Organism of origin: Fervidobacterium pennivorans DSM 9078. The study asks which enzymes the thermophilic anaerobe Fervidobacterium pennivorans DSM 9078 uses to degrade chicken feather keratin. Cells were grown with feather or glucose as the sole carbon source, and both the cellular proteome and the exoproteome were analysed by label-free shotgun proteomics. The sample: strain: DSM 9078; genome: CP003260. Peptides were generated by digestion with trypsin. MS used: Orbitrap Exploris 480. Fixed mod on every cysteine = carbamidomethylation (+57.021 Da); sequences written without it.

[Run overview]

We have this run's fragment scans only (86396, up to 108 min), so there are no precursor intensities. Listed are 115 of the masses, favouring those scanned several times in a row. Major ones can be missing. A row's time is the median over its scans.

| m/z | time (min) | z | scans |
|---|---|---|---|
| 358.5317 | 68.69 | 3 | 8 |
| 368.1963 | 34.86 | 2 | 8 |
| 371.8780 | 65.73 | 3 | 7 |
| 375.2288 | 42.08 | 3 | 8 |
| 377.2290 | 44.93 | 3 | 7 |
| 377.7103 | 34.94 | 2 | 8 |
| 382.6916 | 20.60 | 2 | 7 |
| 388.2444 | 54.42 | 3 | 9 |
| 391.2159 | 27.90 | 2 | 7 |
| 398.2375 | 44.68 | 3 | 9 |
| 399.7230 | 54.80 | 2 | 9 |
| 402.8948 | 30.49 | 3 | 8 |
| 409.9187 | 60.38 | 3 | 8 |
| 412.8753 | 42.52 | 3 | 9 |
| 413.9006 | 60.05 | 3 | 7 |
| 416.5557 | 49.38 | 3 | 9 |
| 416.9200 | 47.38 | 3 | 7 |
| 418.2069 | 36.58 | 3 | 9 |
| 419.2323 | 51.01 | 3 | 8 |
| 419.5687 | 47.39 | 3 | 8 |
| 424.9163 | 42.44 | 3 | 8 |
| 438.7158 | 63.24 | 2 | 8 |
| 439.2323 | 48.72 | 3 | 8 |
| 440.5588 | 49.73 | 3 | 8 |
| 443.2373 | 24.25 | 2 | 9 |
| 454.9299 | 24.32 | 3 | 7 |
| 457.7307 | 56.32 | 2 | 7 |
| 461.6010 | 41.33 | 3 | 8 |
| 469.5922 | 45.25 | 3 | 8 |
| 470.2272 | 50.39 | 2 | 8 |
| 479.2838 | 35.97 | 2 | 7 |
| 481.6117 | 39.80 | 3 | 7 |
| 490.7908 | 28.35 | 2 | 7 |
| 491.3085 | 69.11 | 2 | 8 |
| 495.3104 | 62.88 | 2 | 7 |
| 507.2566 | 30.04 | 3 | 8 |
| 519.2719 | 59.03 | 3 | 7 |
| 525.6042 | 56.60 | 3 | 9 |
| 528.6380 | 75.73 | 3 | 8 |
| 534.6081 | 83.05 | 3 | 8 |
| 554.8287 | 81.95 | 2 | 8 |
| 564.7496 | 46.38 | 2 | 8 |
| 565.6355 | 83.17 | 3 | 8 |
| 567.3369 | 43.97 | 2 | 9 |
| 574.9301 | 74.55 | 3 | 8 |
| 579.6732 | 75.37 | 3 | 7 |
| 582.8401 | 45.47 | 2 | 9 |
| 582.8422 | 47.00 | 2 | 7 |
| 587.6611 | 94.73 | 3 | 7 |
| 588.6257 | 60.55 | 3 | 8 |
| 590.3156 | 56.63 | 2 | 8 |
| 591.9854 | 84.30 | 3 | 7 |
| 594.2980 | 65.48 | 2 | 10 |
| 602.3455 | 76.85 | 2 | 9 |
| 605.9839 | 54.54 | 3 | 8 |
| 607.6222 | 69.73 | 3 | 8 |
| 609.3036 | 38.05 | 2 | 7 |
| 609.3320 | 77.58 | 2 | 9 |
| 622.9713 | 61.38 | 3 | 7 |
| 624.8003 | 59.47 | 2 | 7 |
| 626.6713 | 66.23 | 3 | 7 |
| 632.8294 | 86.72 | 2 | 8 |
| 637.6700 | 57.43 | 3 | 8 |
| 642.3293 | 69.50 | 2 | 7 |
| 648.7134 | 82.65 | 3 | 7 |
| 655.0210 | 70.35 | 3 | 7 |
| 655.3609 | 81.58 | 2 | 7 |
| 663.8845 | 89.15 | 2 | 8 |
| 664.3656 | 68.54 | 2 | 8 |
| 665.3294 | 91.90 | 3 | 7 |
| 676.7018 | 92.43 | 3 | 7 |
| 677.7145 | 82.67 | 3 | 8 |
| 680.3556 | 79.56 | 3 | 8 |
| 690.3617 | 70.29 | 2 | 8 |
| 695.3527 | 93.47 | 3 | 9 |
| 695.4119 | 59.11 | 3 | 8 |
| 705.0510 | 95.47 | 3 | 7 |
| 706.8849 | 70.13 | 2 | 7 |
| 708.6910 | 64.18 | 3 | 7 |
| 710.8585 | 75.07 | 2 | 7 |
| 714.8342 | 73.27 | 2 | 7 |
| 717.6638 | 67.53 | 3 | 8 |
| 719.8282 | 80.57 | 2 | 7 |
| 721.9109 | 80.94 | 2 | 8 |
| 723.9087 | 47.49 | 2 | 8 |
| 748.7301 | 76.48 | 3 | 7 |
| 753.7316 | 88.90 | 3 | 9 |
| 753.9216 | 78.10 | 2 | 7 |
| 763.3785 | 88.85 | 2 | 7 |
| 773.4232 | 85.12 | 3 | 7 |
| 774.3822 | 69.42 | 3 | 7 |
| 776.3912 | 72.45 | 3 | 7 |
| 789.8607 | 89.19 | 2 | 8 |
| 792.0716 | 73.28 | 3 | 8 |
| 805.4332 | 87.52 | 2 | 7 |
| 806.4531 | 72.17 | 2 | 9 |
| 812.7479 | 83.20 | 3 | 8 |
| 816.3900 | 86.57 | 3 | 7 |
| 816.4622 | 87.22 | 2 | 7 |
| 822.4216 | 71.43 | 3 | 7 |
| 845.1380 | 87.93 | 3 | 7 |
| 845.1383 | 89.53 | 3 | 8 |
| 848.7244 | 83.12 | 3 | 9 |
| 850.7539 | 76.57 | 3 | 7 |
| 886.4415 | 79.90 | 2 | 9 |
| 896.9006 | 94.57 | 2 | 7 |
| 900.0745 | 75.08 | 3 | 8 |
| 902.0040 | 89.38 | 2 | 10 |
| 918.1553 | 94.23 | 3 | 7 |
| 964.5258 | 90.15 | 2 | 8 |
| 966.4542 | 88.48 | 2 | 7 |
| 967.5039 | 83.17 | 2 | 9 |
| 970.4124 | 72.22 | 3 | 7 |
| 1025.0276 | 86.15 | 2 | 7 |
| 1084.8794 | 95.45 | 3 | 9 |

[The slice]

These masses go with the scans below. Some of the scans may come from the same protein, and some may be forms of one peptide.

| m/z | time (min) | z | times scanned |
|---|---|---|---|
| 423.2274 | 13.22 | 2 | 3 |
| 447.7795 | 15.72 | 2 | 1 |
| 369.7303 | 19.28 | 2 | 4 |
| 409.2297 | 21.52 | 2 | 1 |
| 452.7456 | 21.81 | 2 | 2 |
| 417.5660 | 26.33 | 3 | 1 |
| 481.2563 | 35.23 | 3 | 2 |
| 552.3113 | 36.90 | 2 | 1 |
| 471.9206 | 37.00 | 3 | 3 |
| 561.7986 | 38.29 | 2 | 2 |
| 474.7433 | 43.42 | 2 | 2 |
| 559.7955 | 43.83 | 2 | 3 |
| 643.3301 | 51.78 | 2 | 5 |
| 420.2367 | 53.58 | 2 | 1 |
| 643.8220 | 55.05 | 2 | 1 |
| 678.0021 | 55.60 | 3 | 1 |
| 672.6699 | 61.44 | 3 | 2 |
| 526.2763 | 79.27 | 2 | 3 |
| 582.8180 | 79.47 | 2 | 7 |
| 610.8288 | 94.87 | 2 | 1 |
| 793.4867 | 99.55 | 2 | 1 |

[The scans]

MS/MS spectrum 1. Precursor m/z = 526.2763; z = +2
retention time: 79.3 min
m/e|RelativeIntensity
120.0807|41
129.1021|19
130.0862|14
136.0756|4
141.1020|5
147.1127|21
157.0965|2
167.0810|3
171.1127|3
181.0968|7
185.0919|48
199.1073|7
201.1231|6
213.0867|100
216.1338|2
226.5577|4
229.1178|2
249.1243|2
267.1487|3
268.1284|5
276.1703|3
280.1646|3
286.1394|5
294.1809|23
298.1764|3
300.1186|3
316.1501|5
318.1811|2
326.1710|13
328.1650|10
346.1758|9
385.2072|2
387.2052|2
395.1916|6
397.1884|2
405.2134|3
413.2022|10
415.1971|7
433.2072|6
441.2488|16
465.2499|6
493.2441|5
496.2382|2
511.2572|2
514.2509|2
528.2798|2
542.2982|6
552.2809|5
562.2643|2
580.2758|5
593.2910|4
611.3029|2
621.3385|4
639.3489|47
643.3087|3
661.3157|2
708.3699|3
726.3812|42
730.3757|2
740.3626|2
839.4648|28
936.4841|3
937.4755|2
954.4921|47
ID: PDISPTFFK
Certainty: 99%
Peaks accounted for: 147.11 is y1, 294.18 is y2, 441.25 is y3, 542.30 is y4, 639.35 is y5, 726.38 is y6, 839.46 is y7, 954.49 is y8, 213.09 is b2, 326.17 is b3, 413.20 is b4, 611.30 is b6, 129.10 is y1-H2O, 130.09 is y1-NH3, 276.17 is y2-H2O, 621.34 is y5-H2O, 708.37 is y6-H2O, 936.48 is y8-H2O, 395.19 is b4-H2O, 593.29 is b6-H2O, 740.36 is b7-H2O, 185.09 is a2, 298.18 is a3, 385.21 is a4, 171.11 is internal PT-CO, 181.10 is internal PT-H2O, 199.11 is internal PT, 201.12 is internal IS, 229.12 is internal DI, 249.12 is internal TF, 268.13 is internal SPT-H2O, 286.14 is internal SPT, 316.15 is internal DIS, 328.17 is internal PTF-H2O, 346.18 is internal PTF, 433.21 is internal SPTF, 493.24 is internal PTFF, 120.08 is imm F

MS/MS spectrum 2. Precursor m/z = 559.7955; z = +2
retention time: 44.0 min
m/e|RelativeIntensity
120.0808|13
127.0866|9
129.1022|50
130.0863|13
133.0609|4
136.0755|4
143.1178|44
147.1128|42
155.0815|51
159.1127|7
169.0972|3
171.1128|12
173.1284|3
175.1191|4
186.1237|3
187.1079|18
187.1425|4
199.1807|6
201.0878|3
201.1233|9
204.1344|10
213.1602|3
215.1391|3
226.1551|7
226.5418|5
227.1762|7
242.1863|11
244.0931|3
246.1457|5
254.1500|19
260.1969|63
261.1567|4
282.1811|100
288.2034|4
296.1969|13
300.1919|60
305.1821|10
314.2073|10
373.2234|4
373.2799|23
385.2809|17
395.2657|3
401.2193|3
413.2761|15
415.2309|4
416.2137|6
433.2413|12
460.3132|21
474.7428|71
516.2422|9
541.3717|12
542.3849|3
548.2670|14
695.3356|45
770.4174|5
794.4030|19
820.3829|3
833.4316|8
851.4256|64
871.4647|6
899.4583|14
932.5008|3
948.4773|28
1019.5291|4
ID: AVPGVFDQTGK
Certainty: 99%
Peaks accounted for: 147.11 is y1, 204.13 is y2, 305.18 is y3, 433.24 is y4, 548.27 is y5, 695.34 is y6, 794.40 is y7, 851.43 is y8, 948.48 is y9, 474.74 is y9²⁺, 171.11 is b2, 129.10 is y1-H2O, 130.09 is y1-NH3, 186.12 is y2-H2O, 187.11 is y2-NH3, 415.23 is y4-H2O, 416.21 is y4-NH3, 143.12 is a2, 127.09 is internal PG-CO, 155.08 is internal PG, 244.09 is internal DQ, 254.15 is internal VPG, 401.22 is internal PGVF, 516.24 is internal PGVFD, 120.08 is imm F

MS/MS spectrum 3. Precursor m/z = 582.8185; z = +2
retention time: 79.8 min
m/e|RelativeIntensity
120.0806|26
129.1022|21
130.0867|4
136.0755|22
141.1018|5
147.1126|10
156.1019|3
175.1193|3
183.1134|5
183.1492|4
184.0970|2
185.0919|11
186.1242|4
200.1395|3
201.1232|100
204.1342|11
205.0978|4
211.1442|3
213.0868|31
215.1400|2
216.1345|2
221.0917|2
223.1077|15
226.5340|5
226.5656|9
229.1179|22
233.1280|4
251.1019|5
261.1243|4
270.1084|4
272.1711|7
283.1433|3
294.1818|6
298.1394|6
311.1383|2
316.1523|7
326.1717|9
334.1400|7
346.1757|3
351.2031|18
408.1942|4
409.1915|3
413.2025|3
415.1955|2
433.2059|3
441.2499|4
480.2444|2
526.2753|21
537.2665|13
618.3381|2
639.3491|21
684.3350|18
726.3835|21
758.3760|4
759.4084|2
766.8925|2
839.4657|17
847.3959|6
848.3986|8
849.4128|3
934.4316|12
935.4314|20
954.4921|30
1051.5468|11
Relative to scan 1, this peptide measures about 113.08 Da heavier. The peaks in common include that scan's y1, y2, y3, y5, y6, y7 and y8. Shifted by that mass: scan 1's b2 to 326.17 (b3 here).
ID: IPDISPTFFK
Certainty: 99%
Peaks accounted for: 147.11 is y1, 294.18 is y2, 441.25 is y3, 639.35 is y5, 726.38 is y6, 839.47 is y7, 954.49 is y8, 1051.55 is y9, 526.28 is y9²⁺, 211.14 is b2, 326.17 is b3, 129.10 is y1-H2O, 130.09 is y1-NH3, 183.15 is a2, 346.18 is internal PTF, 413.20 is internal PDIS, 433.21 is internal SPTF, 120.08 is imm F
Likely co-fragmented peptide: DLSYFGEFGK (2+, m/z 581.77): 204.13 is y2, 229.12 is b2, 316.15 is b3, 351.20 is y3, 480.24 is y4, 537.27 is y5, 684.34 is y6, 847.40 is y7, 934.43 is y8

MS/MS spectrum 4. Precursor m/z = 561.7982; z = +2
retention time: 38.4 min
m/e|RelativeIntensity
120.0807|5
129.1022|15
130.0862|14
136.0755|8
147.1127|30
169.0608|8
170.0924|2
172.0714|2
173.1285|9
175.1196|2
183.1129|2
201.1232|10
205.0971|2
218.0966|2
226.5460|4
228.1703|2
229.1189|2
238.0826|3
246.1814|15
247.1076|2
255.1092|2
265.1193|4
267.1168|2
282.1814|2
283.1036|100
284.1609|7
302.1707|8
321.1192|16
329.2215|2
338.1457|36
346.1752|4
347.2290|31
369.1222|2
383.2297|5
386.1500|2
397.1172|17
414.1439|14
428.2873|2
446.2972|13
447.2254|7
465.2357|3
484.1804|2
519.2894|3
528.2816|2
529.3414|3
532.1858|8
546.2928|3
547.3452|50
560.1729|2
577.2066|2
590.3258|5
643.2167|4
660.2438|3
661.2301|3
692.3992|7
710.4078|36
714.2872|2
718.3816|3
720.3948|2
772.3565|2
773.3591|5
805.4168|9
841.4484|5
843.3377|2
ID: FGISQAGSTVR
Certainty: 75%
Peaks accounted for: 175.12 is y1, 519.29 is y5, 590.33 is y6, 718.38 is y7, 805.42 is y8, 205.10 is b2, 120.08 is imm F

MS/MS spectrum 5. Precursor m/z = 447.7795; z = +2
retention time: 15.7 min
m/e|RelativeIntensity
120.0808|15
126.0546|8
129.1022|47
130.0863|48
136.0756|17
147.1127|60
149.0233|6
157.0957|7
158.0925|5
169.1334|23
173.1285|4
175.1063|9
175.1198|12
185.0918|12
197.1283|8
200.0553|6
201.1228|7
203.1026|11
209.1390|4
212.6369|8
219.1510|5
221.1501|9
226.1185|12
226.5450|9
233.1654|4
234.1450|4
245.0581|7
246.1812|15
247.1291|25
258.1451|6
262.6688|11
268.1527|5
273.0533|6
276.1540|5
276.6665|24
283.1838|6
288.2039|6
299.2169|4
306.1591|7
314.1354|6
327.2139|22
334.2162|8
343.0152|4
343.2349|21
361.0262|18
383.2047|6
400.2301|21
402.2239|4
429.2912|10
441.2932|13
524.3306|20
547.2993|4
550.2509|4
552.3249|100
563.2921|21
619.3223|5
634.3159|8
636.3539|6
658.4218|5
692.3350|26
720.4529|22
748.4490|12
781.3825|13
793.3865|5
ID: RAVPQPVK
Certainty: 99%
Peaks accounted for: 147.11 is y1, 246.18 is y2, 343.23 is y3, 327.21 is b3, 212.64 is b4²⁺, 552.32 is b5, 276.67 is b5²⁺, 748.45 is b7, 129.10 is y1-H2O, 130.09 is y1-NH3, 268.15 is b5-NH3²⁺, 299.22 is a3, 524.33 is a5, 720.45 is a7

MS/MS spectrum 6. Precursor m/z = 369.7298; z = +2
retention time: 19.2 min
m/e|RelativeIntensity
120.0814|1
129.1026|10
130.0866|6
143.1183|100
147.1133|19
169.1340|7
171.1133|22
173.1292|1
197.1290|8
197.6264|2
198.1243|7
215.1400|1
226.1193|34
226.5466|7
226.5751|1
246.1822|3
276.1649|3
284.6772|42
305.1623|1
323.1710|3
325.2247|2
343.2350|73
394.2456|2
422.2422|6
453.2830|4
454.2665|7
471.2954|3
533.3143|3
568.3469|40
Against scan 5, the neutral mass is about 156.10 Da lighter. The peaks in common include that scan's y1, y2 and y3. Moved by the same mass: that scan's b3 to 171.11 (b2 here).
ID: AVPQPVK
Certainty: 90%
Peaks accounted for: 147.11 is y1, 246.18 is y2, 343.24 is y3, 471.30 is y4, 568.35 is y5, 284.68 is y5²⁺, 171.11 is b2, 129.10 is y1-H2O, 130.09 is y1-NH3, 325.22 is y3-H2O, 453.28 is y4-H2O, 454.27 is y4-NH3, 276.16 is y5-NH3²⁺, 143.12 is a2, 169.13 is internal VP-CO, 197.13 is internal VP, 198.12 is internal PQ-CO, 226.12 is internal PQ, 323.17 is internal PQP, 422.24 is internal VPQP

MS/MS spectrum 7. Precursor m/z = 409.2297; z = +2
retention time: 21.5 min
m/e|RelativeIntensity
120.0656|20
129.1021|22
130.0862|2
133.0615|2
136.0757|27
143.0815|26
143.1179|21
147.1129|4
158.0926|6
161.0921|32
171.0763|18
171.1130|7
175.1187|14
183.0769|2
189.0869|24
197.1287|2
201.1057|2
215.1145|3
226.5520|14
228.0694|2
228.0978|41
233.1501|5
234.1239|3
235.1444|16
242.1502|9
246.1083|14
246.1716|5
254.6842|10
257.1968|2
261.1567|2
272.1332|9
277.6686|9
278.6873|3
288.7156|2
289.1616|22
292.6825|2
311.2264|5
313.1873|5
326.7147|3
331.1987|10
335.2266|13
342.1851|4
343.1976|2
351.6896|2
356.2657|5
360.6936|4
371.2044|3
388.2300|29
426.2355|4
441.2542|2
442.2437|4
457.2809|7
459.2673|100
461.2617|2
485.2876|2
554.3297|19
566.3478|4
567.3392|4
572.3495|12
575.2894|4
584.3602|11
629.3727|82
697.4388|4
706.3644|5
ID: STGIAVGGR
Certainty: 99%
Peaks accounted for: 175.12 is y1, 289.16 is y3, 388.23 is y4, 459.27 is y5, 572.35 is y6, 629.37 is y7, 189.09 is b2, 246.11 is b3, 158.09 is y1-NH3, 215.11 is y2-NH3, 272.13 is y3-NH3, 371.20 is y4-NH3, 442.24 is y5-NH3, 171.08 is b2-H2O, 228.10 is b3-H2O, 161.09 is a2, 143.12 is internal GI-CO, 171.11 is internal GI, 242.15 is internal GIA, 343.20 is internal TGIA

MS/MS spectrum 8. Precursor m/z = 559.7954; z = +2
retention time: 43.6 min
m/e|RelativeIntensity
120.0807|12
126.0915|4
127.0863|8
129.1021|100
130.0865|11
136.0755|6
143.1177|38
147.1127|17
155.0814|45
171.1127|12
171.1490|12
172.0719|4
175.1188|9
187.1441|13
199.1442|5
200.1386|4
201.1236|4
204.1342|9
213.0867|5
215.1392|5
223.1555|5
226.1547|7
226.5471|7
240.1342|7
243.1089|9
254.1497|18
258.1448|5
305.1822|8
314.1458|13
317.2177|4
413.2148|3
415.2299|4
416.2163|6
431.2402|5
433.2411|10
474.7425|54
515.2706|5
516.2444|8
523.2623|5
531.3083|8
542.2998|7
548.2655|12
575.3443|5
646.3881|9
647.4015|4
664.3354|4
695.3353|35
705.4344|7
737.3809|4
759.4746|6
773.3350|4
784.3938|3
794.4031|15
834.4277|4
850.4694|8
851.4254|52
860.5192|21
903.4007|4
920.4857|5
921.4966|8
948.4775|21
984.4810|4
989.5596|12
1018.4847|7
Same precursor as scan 2 and at about the same time. The peaks in common include scan 2's y3, y4, y5, y6, y7, y8, y9 and y9²⁺.
ID: AVPGVFDQTGK
Certainty: 99%
Peaks accounted for: 147.11 is y1, 204.13 is y2, 305.18 is y3, 433.24 is y4, 548.27 is y5, 695.34 is y6, 794.40 is y7, 851.43 is y8, 948.48 is y9, 474.74 is y9²⁺, 171.11 is b2, 129.10 is y1-H2O, 130.09 is y1-NH3, 415.23 is y4-H2O, 416.22 is y4-NH3, 515.27 is y10-H2O²⁺, 143.12 is a2, 127.09 is internal PG-CO, 155.08 is internal PG, 254.15 is internal VPG, 516.24 is internal PGVFD, 120.08 is imm F

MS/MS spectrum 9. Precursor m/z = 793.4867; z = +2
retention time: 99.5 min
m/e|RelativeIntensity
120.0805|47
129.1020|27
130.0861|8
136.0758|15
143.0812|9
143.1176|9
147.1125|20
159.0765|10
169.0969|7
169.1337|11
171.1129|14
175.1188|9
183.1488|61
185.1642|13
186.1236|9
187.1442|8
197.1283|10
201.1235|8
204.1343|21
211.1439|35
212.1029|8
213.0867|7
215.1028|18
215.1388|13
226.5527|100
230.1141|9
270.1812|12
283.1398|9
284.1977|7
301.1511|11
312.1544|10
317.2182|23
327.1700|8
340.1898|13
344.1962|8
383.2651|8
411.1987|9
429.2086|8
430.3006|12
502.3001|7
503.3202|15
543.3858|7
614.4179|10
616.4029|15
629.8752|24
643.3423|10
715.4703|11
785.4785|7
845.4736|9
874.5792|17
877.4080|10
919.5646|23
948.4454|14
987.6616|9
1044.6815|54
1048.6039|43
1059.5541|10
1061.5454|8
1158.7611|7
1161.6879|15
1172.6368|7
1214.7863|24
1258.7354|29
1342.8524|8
ID: AATGAGIGLFIALIGLK
Certainty: 98%
Peaks accounted for: 147.11 is y1, 317.22 is y3, 430.30 is y4, 543.39 is y5, 614.42 is y6, 874.58 is y8, 987.66 is y9, 1044.68 is y10, 1214.79 is y12, 1342.85 is y14, 143.08 is b2, 301.15 is b4, 429.21 is b6, 129.10 is y1-H2O, 130.09 is y1-NH3, 283.14 is b4-H2O, 411.20 is b6-H2O, 212.10 is internal ATG-H2O, 230.11 is internal ATG, 284.20 is internal IGL, 120.08 is imm F

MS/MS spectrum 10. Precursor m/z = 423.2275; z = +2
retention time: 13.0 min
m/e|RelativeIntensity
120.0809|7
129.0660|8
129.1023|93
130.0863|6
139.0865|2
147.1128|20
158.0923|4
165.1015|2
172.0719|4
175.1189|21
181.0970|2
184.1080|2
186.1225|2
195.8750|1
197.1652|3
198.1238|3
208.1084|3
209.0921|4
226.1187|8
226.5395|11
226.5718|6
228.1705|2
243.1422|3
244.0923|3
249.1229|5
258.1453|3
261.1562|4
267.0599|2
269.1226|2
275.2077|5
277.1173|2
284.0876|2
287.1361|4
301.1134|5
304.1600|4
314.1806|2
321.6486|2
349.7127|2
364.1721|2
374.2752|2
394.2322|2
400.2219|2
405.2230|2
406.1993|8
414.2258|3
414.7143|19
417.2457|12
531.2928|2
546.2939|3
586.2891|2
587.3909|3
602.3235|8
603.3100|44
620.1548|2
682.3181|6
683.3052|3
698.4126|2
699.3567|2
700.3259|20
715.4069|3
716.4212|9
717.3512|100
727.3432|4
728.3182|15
ID: KNGELER
Certainty: 99%
Peaks accounted for: 175.12 is y1, 304.16 is y2, 417.25 is y3, 546.29 is y4, 603.31 is y5, 717.35 is y6, 243.14 is b2, 158.09 is y1-NH3, 287.14 is y2-NH3, 400.22 is y3-NH3, 586.29 is y5-NH3, 700.33 is y6-NH3, 226.12 is b2-NH3, 414.23 is p-H2O²⁺, 414.71 is p-NH3²⁺, 172.07 is internal NG, 301.11 is internal NGE

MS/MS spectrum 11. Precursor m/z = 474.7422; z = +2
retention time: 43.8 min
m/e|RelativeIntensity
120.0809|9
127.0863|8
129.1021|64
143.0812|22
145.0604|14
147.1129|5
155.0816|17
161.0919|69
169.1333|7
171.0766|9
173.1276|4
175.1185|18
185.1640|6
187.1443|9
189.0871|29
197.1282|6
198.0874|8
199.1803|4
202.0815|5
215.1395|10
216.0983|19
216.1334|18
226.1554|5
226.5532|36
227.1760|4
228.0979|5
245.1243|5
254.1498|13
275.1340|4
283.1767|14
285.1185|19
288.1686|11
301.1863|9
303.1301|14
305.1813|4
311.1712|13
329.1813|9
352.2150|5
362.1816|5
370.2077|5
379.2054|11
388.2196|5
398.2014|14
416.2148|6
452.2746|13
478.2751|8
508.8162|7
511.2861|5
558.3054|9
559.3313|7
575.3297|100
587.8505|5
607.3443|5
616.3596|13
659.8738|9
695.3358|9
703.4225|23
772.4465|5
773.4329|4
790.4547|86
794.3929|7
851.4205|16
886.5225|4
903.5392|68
Relative to scan 8, this peptide measures about 170.11 Da lighter. Shared peaks include that scan's y1, y3, y6 and y8.
ID: PGVFDQTGK
Certainty: 70%
Peaks accounted for: 147.11 is y1, 305.18 is y3, 695.34 is y6, 851.42 is y8, 155.08 is b2, 254.15 is b3, 129.10 is y1-H2O, 416.21 is y4-NH3, 127.09 is a2, 226.16 is a3, 120.08 is imm F

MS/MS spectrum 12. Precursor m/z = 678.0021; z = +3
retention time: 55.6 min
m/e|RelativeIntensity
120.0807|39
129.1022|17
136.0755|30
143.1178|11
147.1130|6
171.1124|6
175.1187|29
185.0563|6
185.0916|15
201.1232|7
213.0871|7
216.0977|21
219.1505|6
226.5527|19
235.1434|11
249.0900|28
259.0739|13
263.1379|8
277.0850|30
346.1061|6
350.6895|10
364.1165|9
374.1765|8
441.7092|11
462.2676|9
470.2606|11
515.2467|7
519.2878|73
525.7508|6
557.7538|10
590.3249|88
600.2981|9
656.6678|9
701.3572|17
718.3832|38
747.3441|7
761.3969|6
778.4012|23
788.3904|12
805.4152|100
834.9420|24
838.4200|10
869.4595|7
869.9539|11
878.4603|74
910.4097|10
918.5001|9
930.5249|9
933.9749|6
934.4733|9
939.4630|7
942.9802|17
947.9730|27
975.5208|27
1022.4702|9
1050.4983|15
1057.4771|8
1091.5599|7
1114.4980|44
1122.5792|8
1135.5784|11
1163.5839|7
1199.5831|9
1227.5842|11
ID: M(ox)ESINRYFGISQAGSTVR
Certainty: 99%
Peaks accounted for: 175.12 is y1, 462.27 is y4, 519.29 is y5, 590.32 is y6, 718.38 is y7, 805.42 is y8, 918.50 is y9, 975.52 is y10, 1122.58 is y11, 778.40 is y14²⁺, 834.94 is y15²⁺, 878.46 is y16²⁺, 942.98 is y17²⁺, 277.09 is b2, 364.12 is b3, 747.34 is b6, 374.18 is b6²⁺, 910.41 is b7, 1057.48 is b8, 1114.50 is b9, 557.75 is b9²⁺, 1227.58 is b10, 701.36 is y7-NH3, 350.69 is y7-H2O²⁺, 788.39 is y8-NH3, 869.46 is y16-H2O²⁺, 869.95 is y16-NH3²⁺, 933.97 is y17-H2O²⁺, 934.47 is y17-NH3²⁺, 213.09 is b2-CH4SO, 259.07 is b2-H2O, 346.11 is b3-H2O, 1050.50 is b9-CH4SO, 1163.58 is b10-CH4SO, 249.09 is a2, 1199.58 is a10, 656.67 is p-CH4SO³⁺, 143.12 is internal GI-CO, 171.11 is internal GI, 201.12 is internal SI, 216.10 is internal SQ, 120.08 is imm F, 136.08 is imm Y

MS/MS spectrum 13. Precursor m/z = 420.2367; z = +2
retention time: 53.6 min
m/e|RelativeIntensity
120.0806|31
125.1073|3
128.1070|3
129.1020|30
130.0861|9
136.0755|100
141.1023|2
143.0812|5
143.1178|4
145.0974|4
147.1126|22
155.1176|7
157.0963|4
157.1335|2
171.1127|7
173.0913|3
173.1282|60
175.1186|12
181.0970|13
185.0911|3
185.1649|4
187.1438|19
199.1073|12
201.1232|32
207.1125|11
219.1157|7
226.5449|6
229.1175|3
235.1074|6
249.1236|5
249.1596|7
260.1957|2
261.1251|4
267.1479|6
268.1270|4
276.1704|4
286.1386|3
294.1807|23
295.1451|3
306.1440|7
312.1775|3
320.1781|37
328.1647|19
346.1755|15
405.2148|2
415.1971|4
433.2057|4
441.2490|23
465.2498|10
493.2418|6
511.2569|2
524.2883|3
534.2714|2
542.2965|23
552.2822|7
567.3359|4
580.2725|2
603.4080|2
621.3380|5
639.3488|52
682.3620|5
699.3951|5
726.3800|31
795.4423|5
Against scan 1, the neutral mass is about 212.08 Da lighter. The peaks in common include that scan's y1, y2, y3, y4, y5 and y6. Moved by the same mass: that scan's b4 to 201.12 (b2 here).
ID: ISPTFFK
Certainty: 99%
Peaks accounted for: 147.11 is y1, 294.18 is y2, 441.25 is y3, 542.30 is y4, 639.35 is y5, 320.18 is y5²⁺, 726.38 is y6, 201.12 is b2, 129.10 is y1-H2O, 130.09 is y1-NH3, 276.17 is y2-H2O, 524.29 is y4-H2O, 621.34 is y5-H2O, 173.13 is a2, 157.10 is internal SP-CO, 171.11 is internal PT-CO, 181.10 is internal PT-H2O, 185.09 is internal SP, 199.11 is internal PT, 249.12 is internal TF, 267.15 is internal FF-CO, 268.13 is internal SPT-H2O, 286.14 is internal SPT, 295.15 is internal FF, 328.16 is internal PTF-H2O, 346.18 is internal PTF, 433.21 is internal SPTF, 493.24 is internal PTFF, 120.08 is imm F

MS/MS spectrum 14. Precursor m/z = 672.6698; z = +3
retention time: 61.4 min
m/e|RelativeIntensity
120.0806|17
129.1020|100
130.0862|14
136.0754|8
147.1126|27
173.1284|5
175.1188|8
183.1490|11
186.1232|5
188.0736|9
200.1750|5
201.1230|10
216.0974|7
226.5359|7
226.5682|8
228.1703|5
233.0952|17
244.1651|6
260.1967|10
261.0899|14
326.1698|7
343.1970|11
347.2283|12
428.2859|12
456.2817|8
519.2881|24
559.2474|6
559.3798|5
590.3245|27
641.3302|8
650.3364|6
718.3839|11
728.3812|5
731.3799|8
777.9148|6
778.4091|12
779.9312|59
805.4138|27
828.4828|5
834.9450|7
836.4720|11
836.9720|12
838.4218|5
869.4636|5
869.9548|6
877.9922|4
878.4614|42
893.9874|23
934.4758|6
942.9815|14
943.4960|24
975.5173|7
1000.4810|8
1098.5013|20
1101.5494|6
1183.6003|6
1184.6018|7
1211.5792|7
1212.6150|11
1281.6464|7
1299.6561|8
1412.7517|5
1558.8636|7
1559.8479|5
Compared with scan 12, this peptide measures about 16.00 Da lighter. Recurring here: scan 12's y6, y7, y8, y10, y14²⁺, y15²⁺, y16²⁺ and y17²⁺. Moved by the same mass: scan 12's b2 to 261.09, b9 to 1098.50, b10 to 1211.58.
ID: MESINRYFGISQAGSTVR
Certainty: 99%
Peaks accounted for: 175.12 is y1, 519.29 is y5, 590.32 is y6, 718.38 is y7, 805.41 is y8, 975.52 is y10, 778.41 is y14²⁺, 834.95 is y15²⁺, 878.46 is y16²⁺, 942.98 is y17²⁺, 261.09 is b2, 1098.50 is b9, 1211.58 is b10, 869.95 is y16-NH3²⁺, 934.48 is y17-NH3²⁺, 233.10 is a2, 216.10 is internal AGS, 120.08 is imm F, 136.08 is imm Y
Likely co-fragmented peptide: KVDIPSYQVRPGDVISIK (3+, m/z 672.05): 147.11 is y1, 228.17 is b2, 260.20 is y2, 343.20 is b3, 347.23 is y3, 456.28 is b4, 559.38 is y5, 828.48 is y8, 1558.86 is y14

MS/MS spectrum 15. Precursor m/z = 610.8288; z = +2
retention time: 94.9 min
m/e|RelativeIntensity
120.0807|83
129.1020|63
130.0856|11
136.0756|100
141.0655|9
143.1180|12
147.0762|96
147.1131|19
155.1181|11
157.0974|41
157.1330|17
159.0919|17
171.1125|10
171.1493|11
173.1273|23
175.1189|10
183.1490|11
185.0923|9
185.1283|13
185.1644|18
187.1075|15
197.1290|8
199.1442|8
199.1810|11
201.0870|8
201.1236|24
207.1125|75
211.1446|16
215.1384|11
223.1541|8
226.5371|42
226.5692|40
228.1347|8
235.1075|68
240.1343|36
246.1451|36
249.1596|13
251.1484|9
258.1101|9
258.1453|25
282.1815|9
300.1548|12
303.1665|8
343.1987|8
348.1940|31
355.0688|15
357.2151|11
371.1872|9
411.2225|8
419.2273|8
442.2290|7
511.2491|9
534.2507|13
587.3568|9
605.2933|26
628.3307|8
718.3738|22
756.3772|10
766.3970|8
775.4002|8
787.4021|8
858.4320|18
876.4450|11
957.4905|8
ID: AYLADAIGTVVGA
Certainty: 99%
Peaks accounted for: 147.08 is y2, 246.15 is y3, 235.11 is b2, 348.19 is b3, 419.23 is b4, 534.25 is b5, 605.29 is b6, 718.37 is b7, 775.40 is b8, 876.45 is b9, 228.13 is y3-H2O, 858.43 is b9-H2O, 957.49 is b10-H2O, 207.11 is a2, 240.13 is internal GTV-H2O, 258.11 is internal ADA, 258.15 is internal GTV, 300.15 is internal LAD, 343.20 is internal AIGT, 357.22 is internal GTVV, 136.08 is imm Y

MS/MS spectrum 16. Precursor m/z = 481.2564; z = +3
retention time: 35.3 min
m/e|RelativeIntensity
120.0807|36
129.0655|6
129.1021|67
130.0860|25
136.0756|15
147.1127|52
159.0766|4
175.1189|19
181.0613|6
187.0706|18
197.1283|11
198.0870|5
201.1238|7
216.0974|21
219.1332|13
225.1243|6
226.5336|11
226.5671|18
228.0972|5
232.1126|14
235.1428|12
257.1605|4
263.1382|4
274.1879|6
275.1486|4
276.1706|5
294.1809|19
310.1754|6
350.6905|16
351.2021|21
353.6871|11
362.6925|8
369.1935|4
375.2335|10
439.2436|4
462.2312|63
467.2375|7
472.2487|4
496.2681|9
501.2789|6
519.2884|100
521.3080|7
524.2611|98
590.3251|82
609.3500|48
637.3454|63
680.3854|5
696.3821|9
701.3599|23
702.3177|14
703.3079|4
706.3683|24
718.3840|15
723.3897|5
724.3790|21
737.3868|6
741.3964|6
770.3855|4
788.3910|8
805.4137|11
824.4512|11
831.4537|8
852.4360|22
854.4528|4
Compared with scan 14, this peptide measures about 574.24 Da lighter. The peaks in common include scan 14's y1, y5, y6, y7 and y8. Shifted by that mass: scan 14's b9 to 524.26 (b4 here), b10 to 637.35 (b5 here).
ID: RYFGISQAGSTVR
Certainty: 99%
Peaks accounted for: 175.12 is y1, 274.19 is y2, 375.23 is y3, 519.29 is y5, 590.33 is y6, 718.38 is y7, 805.41 is y8, 467.24 is b3, 524.26 is b4, 637.35 is b5, 724.38 is b6, 362.69 is b6²⁺, 852.44 is b7, 257.16 is y2-NH3, 501.28 is y5-H2O, 701.36 is y7-NH3, 350.69 is y7-H2O²⁺, 788.39 is y8-NH3, 706.37 is b6-H2O, 353.69 is b6-H2O²⁺, 439.24 is a3, 496.27 is a4, 609.35 is a5, 696.38 is a6, 129.07 is internal AG, 198.09 is internal SQ-H2O, 201.12 is internal IS, 216.10 is internal SQ, 120.08 is imm F, 136.08 is imm Y

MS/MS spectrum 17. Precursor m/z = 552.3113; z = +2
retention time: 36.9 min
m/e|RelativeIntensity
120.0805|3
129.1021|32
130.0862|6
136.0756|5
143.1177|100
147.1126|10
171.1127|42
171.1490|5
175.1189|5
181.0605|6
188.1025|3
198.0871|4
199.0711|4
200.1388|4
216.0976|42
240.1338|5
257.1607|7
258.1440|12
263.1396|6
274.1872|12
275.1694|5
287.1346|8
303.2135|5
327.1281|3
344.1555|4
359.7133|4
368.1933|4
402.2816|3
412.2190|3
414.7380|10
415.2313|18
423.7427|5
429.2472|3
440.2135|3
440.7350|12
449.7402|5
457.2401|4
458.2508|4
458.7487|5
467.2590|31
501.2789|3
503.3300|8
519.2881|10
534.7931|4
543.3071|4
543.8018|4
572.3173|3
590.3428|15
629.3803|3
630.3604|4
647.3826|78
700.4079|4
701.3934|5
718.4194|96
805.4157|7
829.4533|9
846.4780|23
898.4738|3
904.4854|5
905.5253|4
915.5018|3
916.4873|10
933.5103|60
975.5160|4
ID: GISQAGSTVRK
Certainty: 99%
Peaks accounted for: 147.11 is y1, 303.21 is y2, 402.28 is y3, 503.33 is y4, 647.38 is y6, 718.42 is y7, 359.71 is y7²⁺, 846.48 is y8, 423.74 is y8²⁺, 933.51 is y9, 467.26 is y9²⁺, 171.11 is b2, 258.14 is b3, 457.24 is b5, 129.10 is y1-H2O, 130.09 is y1-NH3, 630.36 is y6-NH3, 700.41 is y7-H2O, 701.39 is y7-NH3, 829.45 is y8-NH3, 414.74 is y8-H2O²⁺, 415.23 is y8-NH3²⁺, 915.50 is y9-H2O, 916.49 is y9-NH3, 458.25 is y9-H2O²⁺, 458.75 is y9-NH3²⁺, 240.13 is b3-H2O, 368.19 is b4-H2O, 440.21 is b5-NH3, 143.12 is a2, 429.25 is a5, 543.31 is p-H2O²⁺, 543.80 is p-NH3²⁺, 188.10 is internal SQ-CO, 198.09 is internal SQ-H2O, 216.10 is internal SQ, 287.13 is internal SQA, 344.16 is internal SQAG

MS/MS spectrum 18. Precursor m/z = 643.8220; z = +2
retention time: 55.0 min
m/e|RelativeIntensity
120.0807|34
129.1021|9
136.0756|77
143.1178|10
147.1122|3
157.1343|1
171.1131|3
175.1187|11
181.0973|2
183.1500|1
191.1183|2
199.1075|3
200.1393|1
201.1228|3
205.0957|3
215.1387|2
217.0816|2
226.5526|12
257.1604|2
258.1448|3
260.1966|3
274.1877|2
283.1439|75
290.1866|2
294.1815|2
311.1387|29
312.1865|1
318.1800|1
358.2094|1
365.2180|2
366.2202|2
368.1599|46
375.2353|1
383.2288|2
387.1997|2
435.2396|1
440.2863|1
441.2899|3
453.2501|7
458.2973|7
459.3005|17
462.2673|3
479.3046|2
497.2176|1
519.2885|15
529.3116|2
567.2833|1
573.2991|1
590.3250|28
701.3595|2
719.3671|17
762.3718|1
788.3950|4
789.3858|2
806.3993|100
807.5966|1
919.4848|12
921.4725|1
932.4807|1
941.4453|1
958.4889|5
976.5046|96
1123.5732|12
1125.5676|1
Against scan 16, the neutral mass is about 155.12 Da lighter. Recurring here: scan 16's y1, y2, y3, y5 and y6.
ID: YFGISQ(deam)AGSTVR
Certainty: 99%
Peaks accounted for: 175.12 is y1, 274.19 is y2, 375.24 is y3, 462.27 is y4, 519.29 is y5, 590.33 is y6, 719.37 is y7, 806.40 is y8, 919.48 is y9, 976.50 is y10, 1123.57 is y11, 311.14 is b2, 368.16 is b3, 257.16 is y2-NH3, 358.21 is y3-NH3, 573.30 is y6-NH3, 701.36 is y7-H2O, 788.40 is y8-H2O, 958.49 is y10-H2O, 283.14 is a2, 143.12 is internal GI-CO, 171.11 is internal GI, 201.12 is internal IS, 205.10 is internal FG, 217.08 is internal SQ(deam), 258.14 is internal GIS, 318.18 is internal FGI, 120.08 is imm F, 136.08 is imm Y

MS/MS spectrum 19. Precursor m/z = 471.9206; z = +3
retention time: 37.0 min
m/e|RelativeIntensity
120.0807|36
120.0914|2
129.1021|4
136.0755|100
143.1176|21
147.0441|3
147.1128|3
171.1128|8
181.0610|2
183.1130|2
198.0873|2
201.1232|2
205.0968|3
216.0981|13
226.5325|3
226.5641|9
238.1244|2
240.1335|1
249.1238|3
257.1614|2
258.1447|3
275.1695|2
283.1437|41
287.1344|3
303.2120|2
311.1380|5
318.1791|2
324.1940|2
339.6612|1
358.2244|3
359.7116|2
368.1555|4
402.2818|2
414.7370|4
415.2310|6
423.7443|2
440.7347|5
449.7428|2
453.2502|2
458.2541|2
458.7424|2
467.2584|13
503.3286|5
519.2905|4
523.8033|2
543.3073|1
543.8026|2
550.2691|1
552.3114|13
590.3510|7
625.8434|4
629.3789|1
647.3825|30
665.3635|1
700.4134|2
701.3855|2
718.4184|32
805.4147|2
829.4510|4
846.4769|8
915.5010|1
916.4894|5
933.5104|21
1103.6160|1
Against scan 17, this peptide measures about 310.13 Da heavier. The peaks in common include that scan's y4, y6, y7, y7²⁺, y8, y8²⁺, y9 and y9²⁺.
ID: YFGISQAGSTVRK
Certainty: 99%
Peaks accounted for: 147.11 is y1, 303.21 is y2, 402.28 is y3, 503.33 is y4, 647.38 is y6, 324.19 is y6²⁺, 718.42 is y7, 359.71 is y7²⁺, 846.48 is y8, 423.74 is y8²⁺, 933.51 is y9, 467.26 is y9²⁺, 523.80 is y10²⁺, 1103.62 is y11, 552.31 is y11²⁺, 625.84 is y12²⁺, 311.14 is b2, 368.16 is b3, 129.10 is y1-H2O, 629.38 is y6-H2O, 700.41 is y7-H2O, 701.39 is y7-NH3, 829.45 is y8-NH3, 414.74 is y8-H2O²⁺, 415.23 is y8-NH3²⁺, 915.50 is y9-H2O, 916.49 is y9-NH3, 458.25 is y9-H2O²⁺, 458.74 is y9-NH3²⁺, 543.31 is y11-H2O²⁺, 543.80 is y11-NH3²⁺, 550.27 is b5-H2O, 283.14 is a2, 143.12 is internal GI-CO, 171.11 is internal GI, 183.11 is internal IS-H2O, 198.09 is internal SQ-H2O, 201.12 is internal IS, 205.10 is internal FG, 216.10 is internal SQ, 240.13 is internal GIS-H2O, 258.14 is internal GIS, 287.13 is internal SQA, 318.18 is internal FGI, 120.08 is imm F, 136.08 is imm Y

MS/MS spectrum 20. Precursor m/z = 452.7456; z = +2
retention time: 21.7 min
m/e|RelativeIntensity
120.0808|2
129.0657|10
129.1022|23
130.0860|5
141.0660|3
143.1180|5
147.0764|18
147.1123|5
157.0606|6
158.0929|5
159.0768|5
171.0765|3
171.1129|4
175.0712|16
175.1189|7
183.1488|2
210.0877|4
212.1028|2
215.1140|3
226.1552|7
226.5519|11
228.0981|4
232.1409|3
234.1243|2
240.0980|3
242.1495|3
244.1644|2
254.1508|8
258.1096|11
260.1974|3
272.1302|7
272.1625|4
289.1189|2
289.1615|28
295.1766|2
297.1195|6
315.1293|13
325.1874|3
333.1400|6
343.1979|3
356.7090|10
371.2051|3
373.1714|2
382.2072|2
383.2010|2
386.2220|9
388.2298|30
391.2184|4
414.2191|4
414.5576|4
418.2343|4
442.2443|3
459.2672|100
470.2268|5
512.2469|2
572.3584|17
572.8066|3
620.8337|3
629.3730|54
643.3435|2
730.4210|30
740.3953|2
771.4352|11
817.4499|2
Compared with scan 7, this peptide measures about 87.03 Da heavier. Recurring here: scan 7's y1, y3, y4, y5 and y7. Shifted by that mass: that scan's b3 to 333.14 (b4 here).
ID: SSTGIAVGGR
Certainty: 99%
Peaks accounted for: 175.12 is y1, 232.14 is y2, 289.16 is y3, 388.23 is y4, 459.27 is y5, 629.37 is y7, 730.42 is y8, 817.45 is y9, 175.07 is b2, 333.14 is b4, 158.09 is y1-NH3, 215.11 is y2-NH3, 371.21 is y4-NH3, 442.24 is y5-NH3, 356.71 is y8-H2O²⁺, 157.06 is b2-H2O, 258.11 is b3-H2O, 315.13 is b4-H2O, 147.08 is a2, 141.07 is internal TG-H2O, 143.12 is internal GI-CO, 159.08 is internal TG, 171.11 is internal GI, 242.15 is internal GIA, 254.15 is internal TGI-H2O, 272.16 is internal TGI, 343.20 is internal TGIA

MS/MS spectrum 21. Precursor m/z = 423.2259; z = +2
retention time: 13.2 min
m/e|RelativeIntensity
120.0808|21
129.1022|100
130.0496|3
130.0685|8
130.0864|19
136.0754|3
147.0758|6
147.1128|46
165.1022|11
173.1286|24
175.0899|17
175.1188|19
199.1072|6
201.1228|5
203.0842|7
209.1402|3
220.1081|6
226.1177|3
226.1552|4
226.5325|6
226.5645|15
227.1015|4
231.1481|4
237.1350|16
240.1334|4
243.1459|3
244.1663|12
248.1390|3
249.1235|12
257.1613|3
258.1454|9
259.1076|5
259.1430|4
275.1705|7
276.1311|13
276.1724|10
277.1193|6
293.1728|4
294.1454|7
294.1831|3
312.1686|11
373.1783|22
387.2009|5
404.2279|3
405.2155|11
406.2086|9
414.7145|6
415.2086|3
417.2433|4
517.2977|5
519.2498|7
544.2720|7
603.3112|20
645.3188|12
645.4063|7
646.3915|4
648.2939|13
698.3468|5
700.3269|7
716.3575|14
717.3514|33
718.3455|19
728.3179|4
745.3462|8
Same precursor as scan 10 and at about the same time. Shared peaks include that scan's b2, y1, y3, y5 and y6.
ID: KNGELER
Certainty: 90%
Peaks accounted for: 175.12 is y1, 417.24 is y3, 603.31 is y5, 717.35 is y6, 243.15 is b2, 700.33 is y6-NH3, 226.12 is b2-NH3, 414.71 is p-NH3²⁺

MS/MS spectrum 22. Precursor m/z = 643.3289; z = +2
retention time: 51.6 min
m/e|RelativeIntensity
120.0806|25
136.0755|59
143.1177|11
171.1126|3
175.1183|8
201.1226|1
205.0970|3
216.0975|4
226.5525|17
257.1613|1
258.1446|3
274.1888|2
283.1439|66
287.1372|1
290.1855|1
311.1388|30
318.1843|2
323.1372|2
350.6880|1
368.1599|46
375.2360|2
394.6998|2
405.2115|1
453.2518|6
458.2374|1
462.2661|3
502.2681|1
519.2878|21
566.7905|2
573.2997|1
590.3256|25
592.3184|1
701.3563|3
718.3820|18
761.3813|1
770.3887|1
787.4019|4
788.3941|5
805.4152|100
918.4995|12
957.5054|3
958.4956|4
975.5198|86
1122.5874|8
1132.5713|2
Against scan 18, the neutral mass is about 0.99 Da lighter. Shared peaks include scan 18's b2, b3, y1, y2, y3, y4, y5 and y6. Shifted by that mass: scan 18's y7 to 718.38, y8 to 805.42, y9 to 918.50, y10 to 975.52, y11 to 1122.59.
ID: YFGISQAGSTVR
Certainty: 99%
Peaks accounted for: 175.12 is y1, 274.19 is y2, 375.24 is y3, 462.27 is y4, 519.29 is y5, 590.33 is y6, 718.38 is y7, 805.42 is y8, 918.50 is y9, 975.52 is y10, 1122.59 is y11, 311.14 is b2, 368.16 is b3, 257.16 is y2-NH3, 573.30 is y6-NH3, 701.36 is y7-NH3, 350.69 is y7-H2O²⁺, 787.40 is y8-H2O, 788.39 is y8-NH3, 394.70 is y8-NH3²⁺, 957.51 is y10-H2O, 958.50 is y10-NH3, 283.14 is a2, 143.12 is internal GI-CO, 171.11 is internal GI, 201.12 is internal IS, 205.10 is internal FG, 216.10 is internal SQ, 258.14 is internal GIS, 287.14 is internal SQA, 405.21 is internal FGIS, 120.08 is imm F, 136.08 is imm Y

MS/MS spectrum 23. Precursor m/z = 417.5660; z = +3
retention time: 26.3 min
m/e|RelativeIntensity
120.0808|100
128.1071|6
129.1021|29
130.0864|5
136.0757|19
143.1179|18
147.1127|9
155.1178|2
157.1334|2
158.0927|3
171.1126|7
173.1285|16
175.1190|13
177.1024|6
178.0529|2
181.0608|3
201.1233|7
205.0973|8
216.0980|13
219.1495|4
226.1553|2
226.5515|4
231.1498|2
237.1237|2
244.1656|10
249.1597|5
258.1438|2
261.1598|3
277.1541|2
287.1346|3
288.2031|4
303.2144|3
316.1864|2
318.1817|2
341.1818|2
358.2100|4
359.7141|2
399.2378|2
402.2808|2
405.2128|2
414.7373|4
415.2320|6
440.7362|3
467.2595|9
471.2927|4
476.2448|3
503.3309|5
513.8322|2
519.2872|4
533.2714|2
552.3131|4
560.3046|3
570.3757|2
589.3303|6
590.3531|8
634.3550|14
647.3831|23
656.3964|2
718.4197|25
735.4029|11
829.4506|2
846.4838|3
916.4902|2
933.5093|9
Relative to scan 17, this peptide measures about 147.07 Da heavier. The peaks in common include scan 17's y3, y4, y6, y7, y7²⁺, y8, y9 and y9²⁺. Moved by the same mass: that scan's b2 to 318.18 (b3 here), b3 to 405.21 (b4 here).
ID: FGISQAGSTVRK
Certainty: 99%
Peaks accounted for: 147.11 is y1, 303.21 is y2, 402.28 is y3, 503.33 is y4, 647.38 is y6, 718.42 is y7, 359.71 is y7²⁺, 846.48 is y8, 933.51 is y9, 467.26 is y9²⁺, 552.31 is y11²⁺, 205.10 is b2, 318.18 is b3, 405.21 is b4, 533.27 is b5, 129.10 is y1-H2O, 130.09 is y1-NH3, 829.45 is y8-NH3, 414.74 is y8-H2O²⁺, 415.23 is y8-NH3²⁺, 916.49 is y9-NH3, 177.10 is a2, 143.12 is internal GI-CO, 171.11 is internal GI, 173.13 is internal IS-CO, 201.12 is internal IS, 216.10 is internal SQ, 258.14 is internal GIS, 287.13 is internal SQA, 120.08 is imm F

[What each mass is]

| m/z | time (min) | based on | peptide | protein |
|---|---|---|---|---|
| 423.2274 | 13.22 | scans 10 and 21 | KNGELER | Permease (H9UB31) |
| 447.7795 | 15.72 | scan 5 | RAVPQPVK | Permease (H9UB31) |
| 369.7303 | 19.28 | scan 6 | AVPQPVK | Permease (H9UB31) |
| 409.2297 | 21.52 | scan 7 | STGIAVGGR | Permease (H9UB31) |
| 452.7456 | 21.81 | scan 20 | SSTGIAVGGR | Permease (H9UB31) |
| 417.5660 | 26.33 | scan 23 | FGISQAGSTVRK | Permease (H9UB31) |
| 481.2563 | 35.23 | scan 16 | RYFGISQAGSTVR | Permease (H9UB31) |
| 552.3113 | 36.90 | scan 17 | GISQAGSTVRK | Permease (H9UB31) |
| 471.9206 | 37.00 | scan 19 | YFGISQAGSTVRK | Permease (H9UB31) |
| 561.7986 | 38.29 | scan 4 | FGISQAGSTVR (uncertain) | Permease (H9UB31), if the peptide is right |
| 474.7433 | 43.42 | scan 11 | PGVFDQTGK (uncertain) | Permease (H9UB31), if the peptide is right |
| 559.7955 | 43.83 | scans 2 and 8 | AVPGVFDQTGK | Permease (H9UB31) |
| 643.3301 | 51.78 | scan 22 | YFGISQAGSTVR | Permease (H9UB31) |
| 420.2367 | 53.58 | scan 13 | ISPTFFK | Permease (H9UB31) |
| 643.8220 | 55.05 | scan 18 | YFGISQ(deam)AGSTVR | Permease (H9UB31) |
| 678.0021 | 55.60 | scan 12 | M(ox)ESINRYFGISQAGSTVR | Permease (H9UB31) |
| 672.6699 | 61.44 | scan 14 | MESINRYFGISQAGSTVR | Permease (H9UB31) |
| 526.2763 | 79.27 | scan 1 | PDISPTFFK | Permease (H9UB31) |
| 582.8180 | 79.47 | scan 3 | IPDISPTFFK | Permease (H9UB31) |
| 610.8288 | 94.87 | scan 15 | AYLADAIGTVVGA | Permease (H9UB31) |
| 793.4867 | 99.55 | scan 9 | AATGAGIGLFIALIGLK | Permease (H9UB31) |

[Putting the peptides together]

- Scans 1, 2, 3, 5, 6, 7, 8, 9, 10, 12, 13, 14, 15, 16, 17, 18, 19, 20, 21, 22 and 23: 17 peptides of Permease (Ferpe_0594, H9UB31). These scans cover residues 1-19, 45-55, 144-168, 241-250, 294-300, 304-316 and 329-338 of its 454 residues. Scans 4 and 11 may belong here too.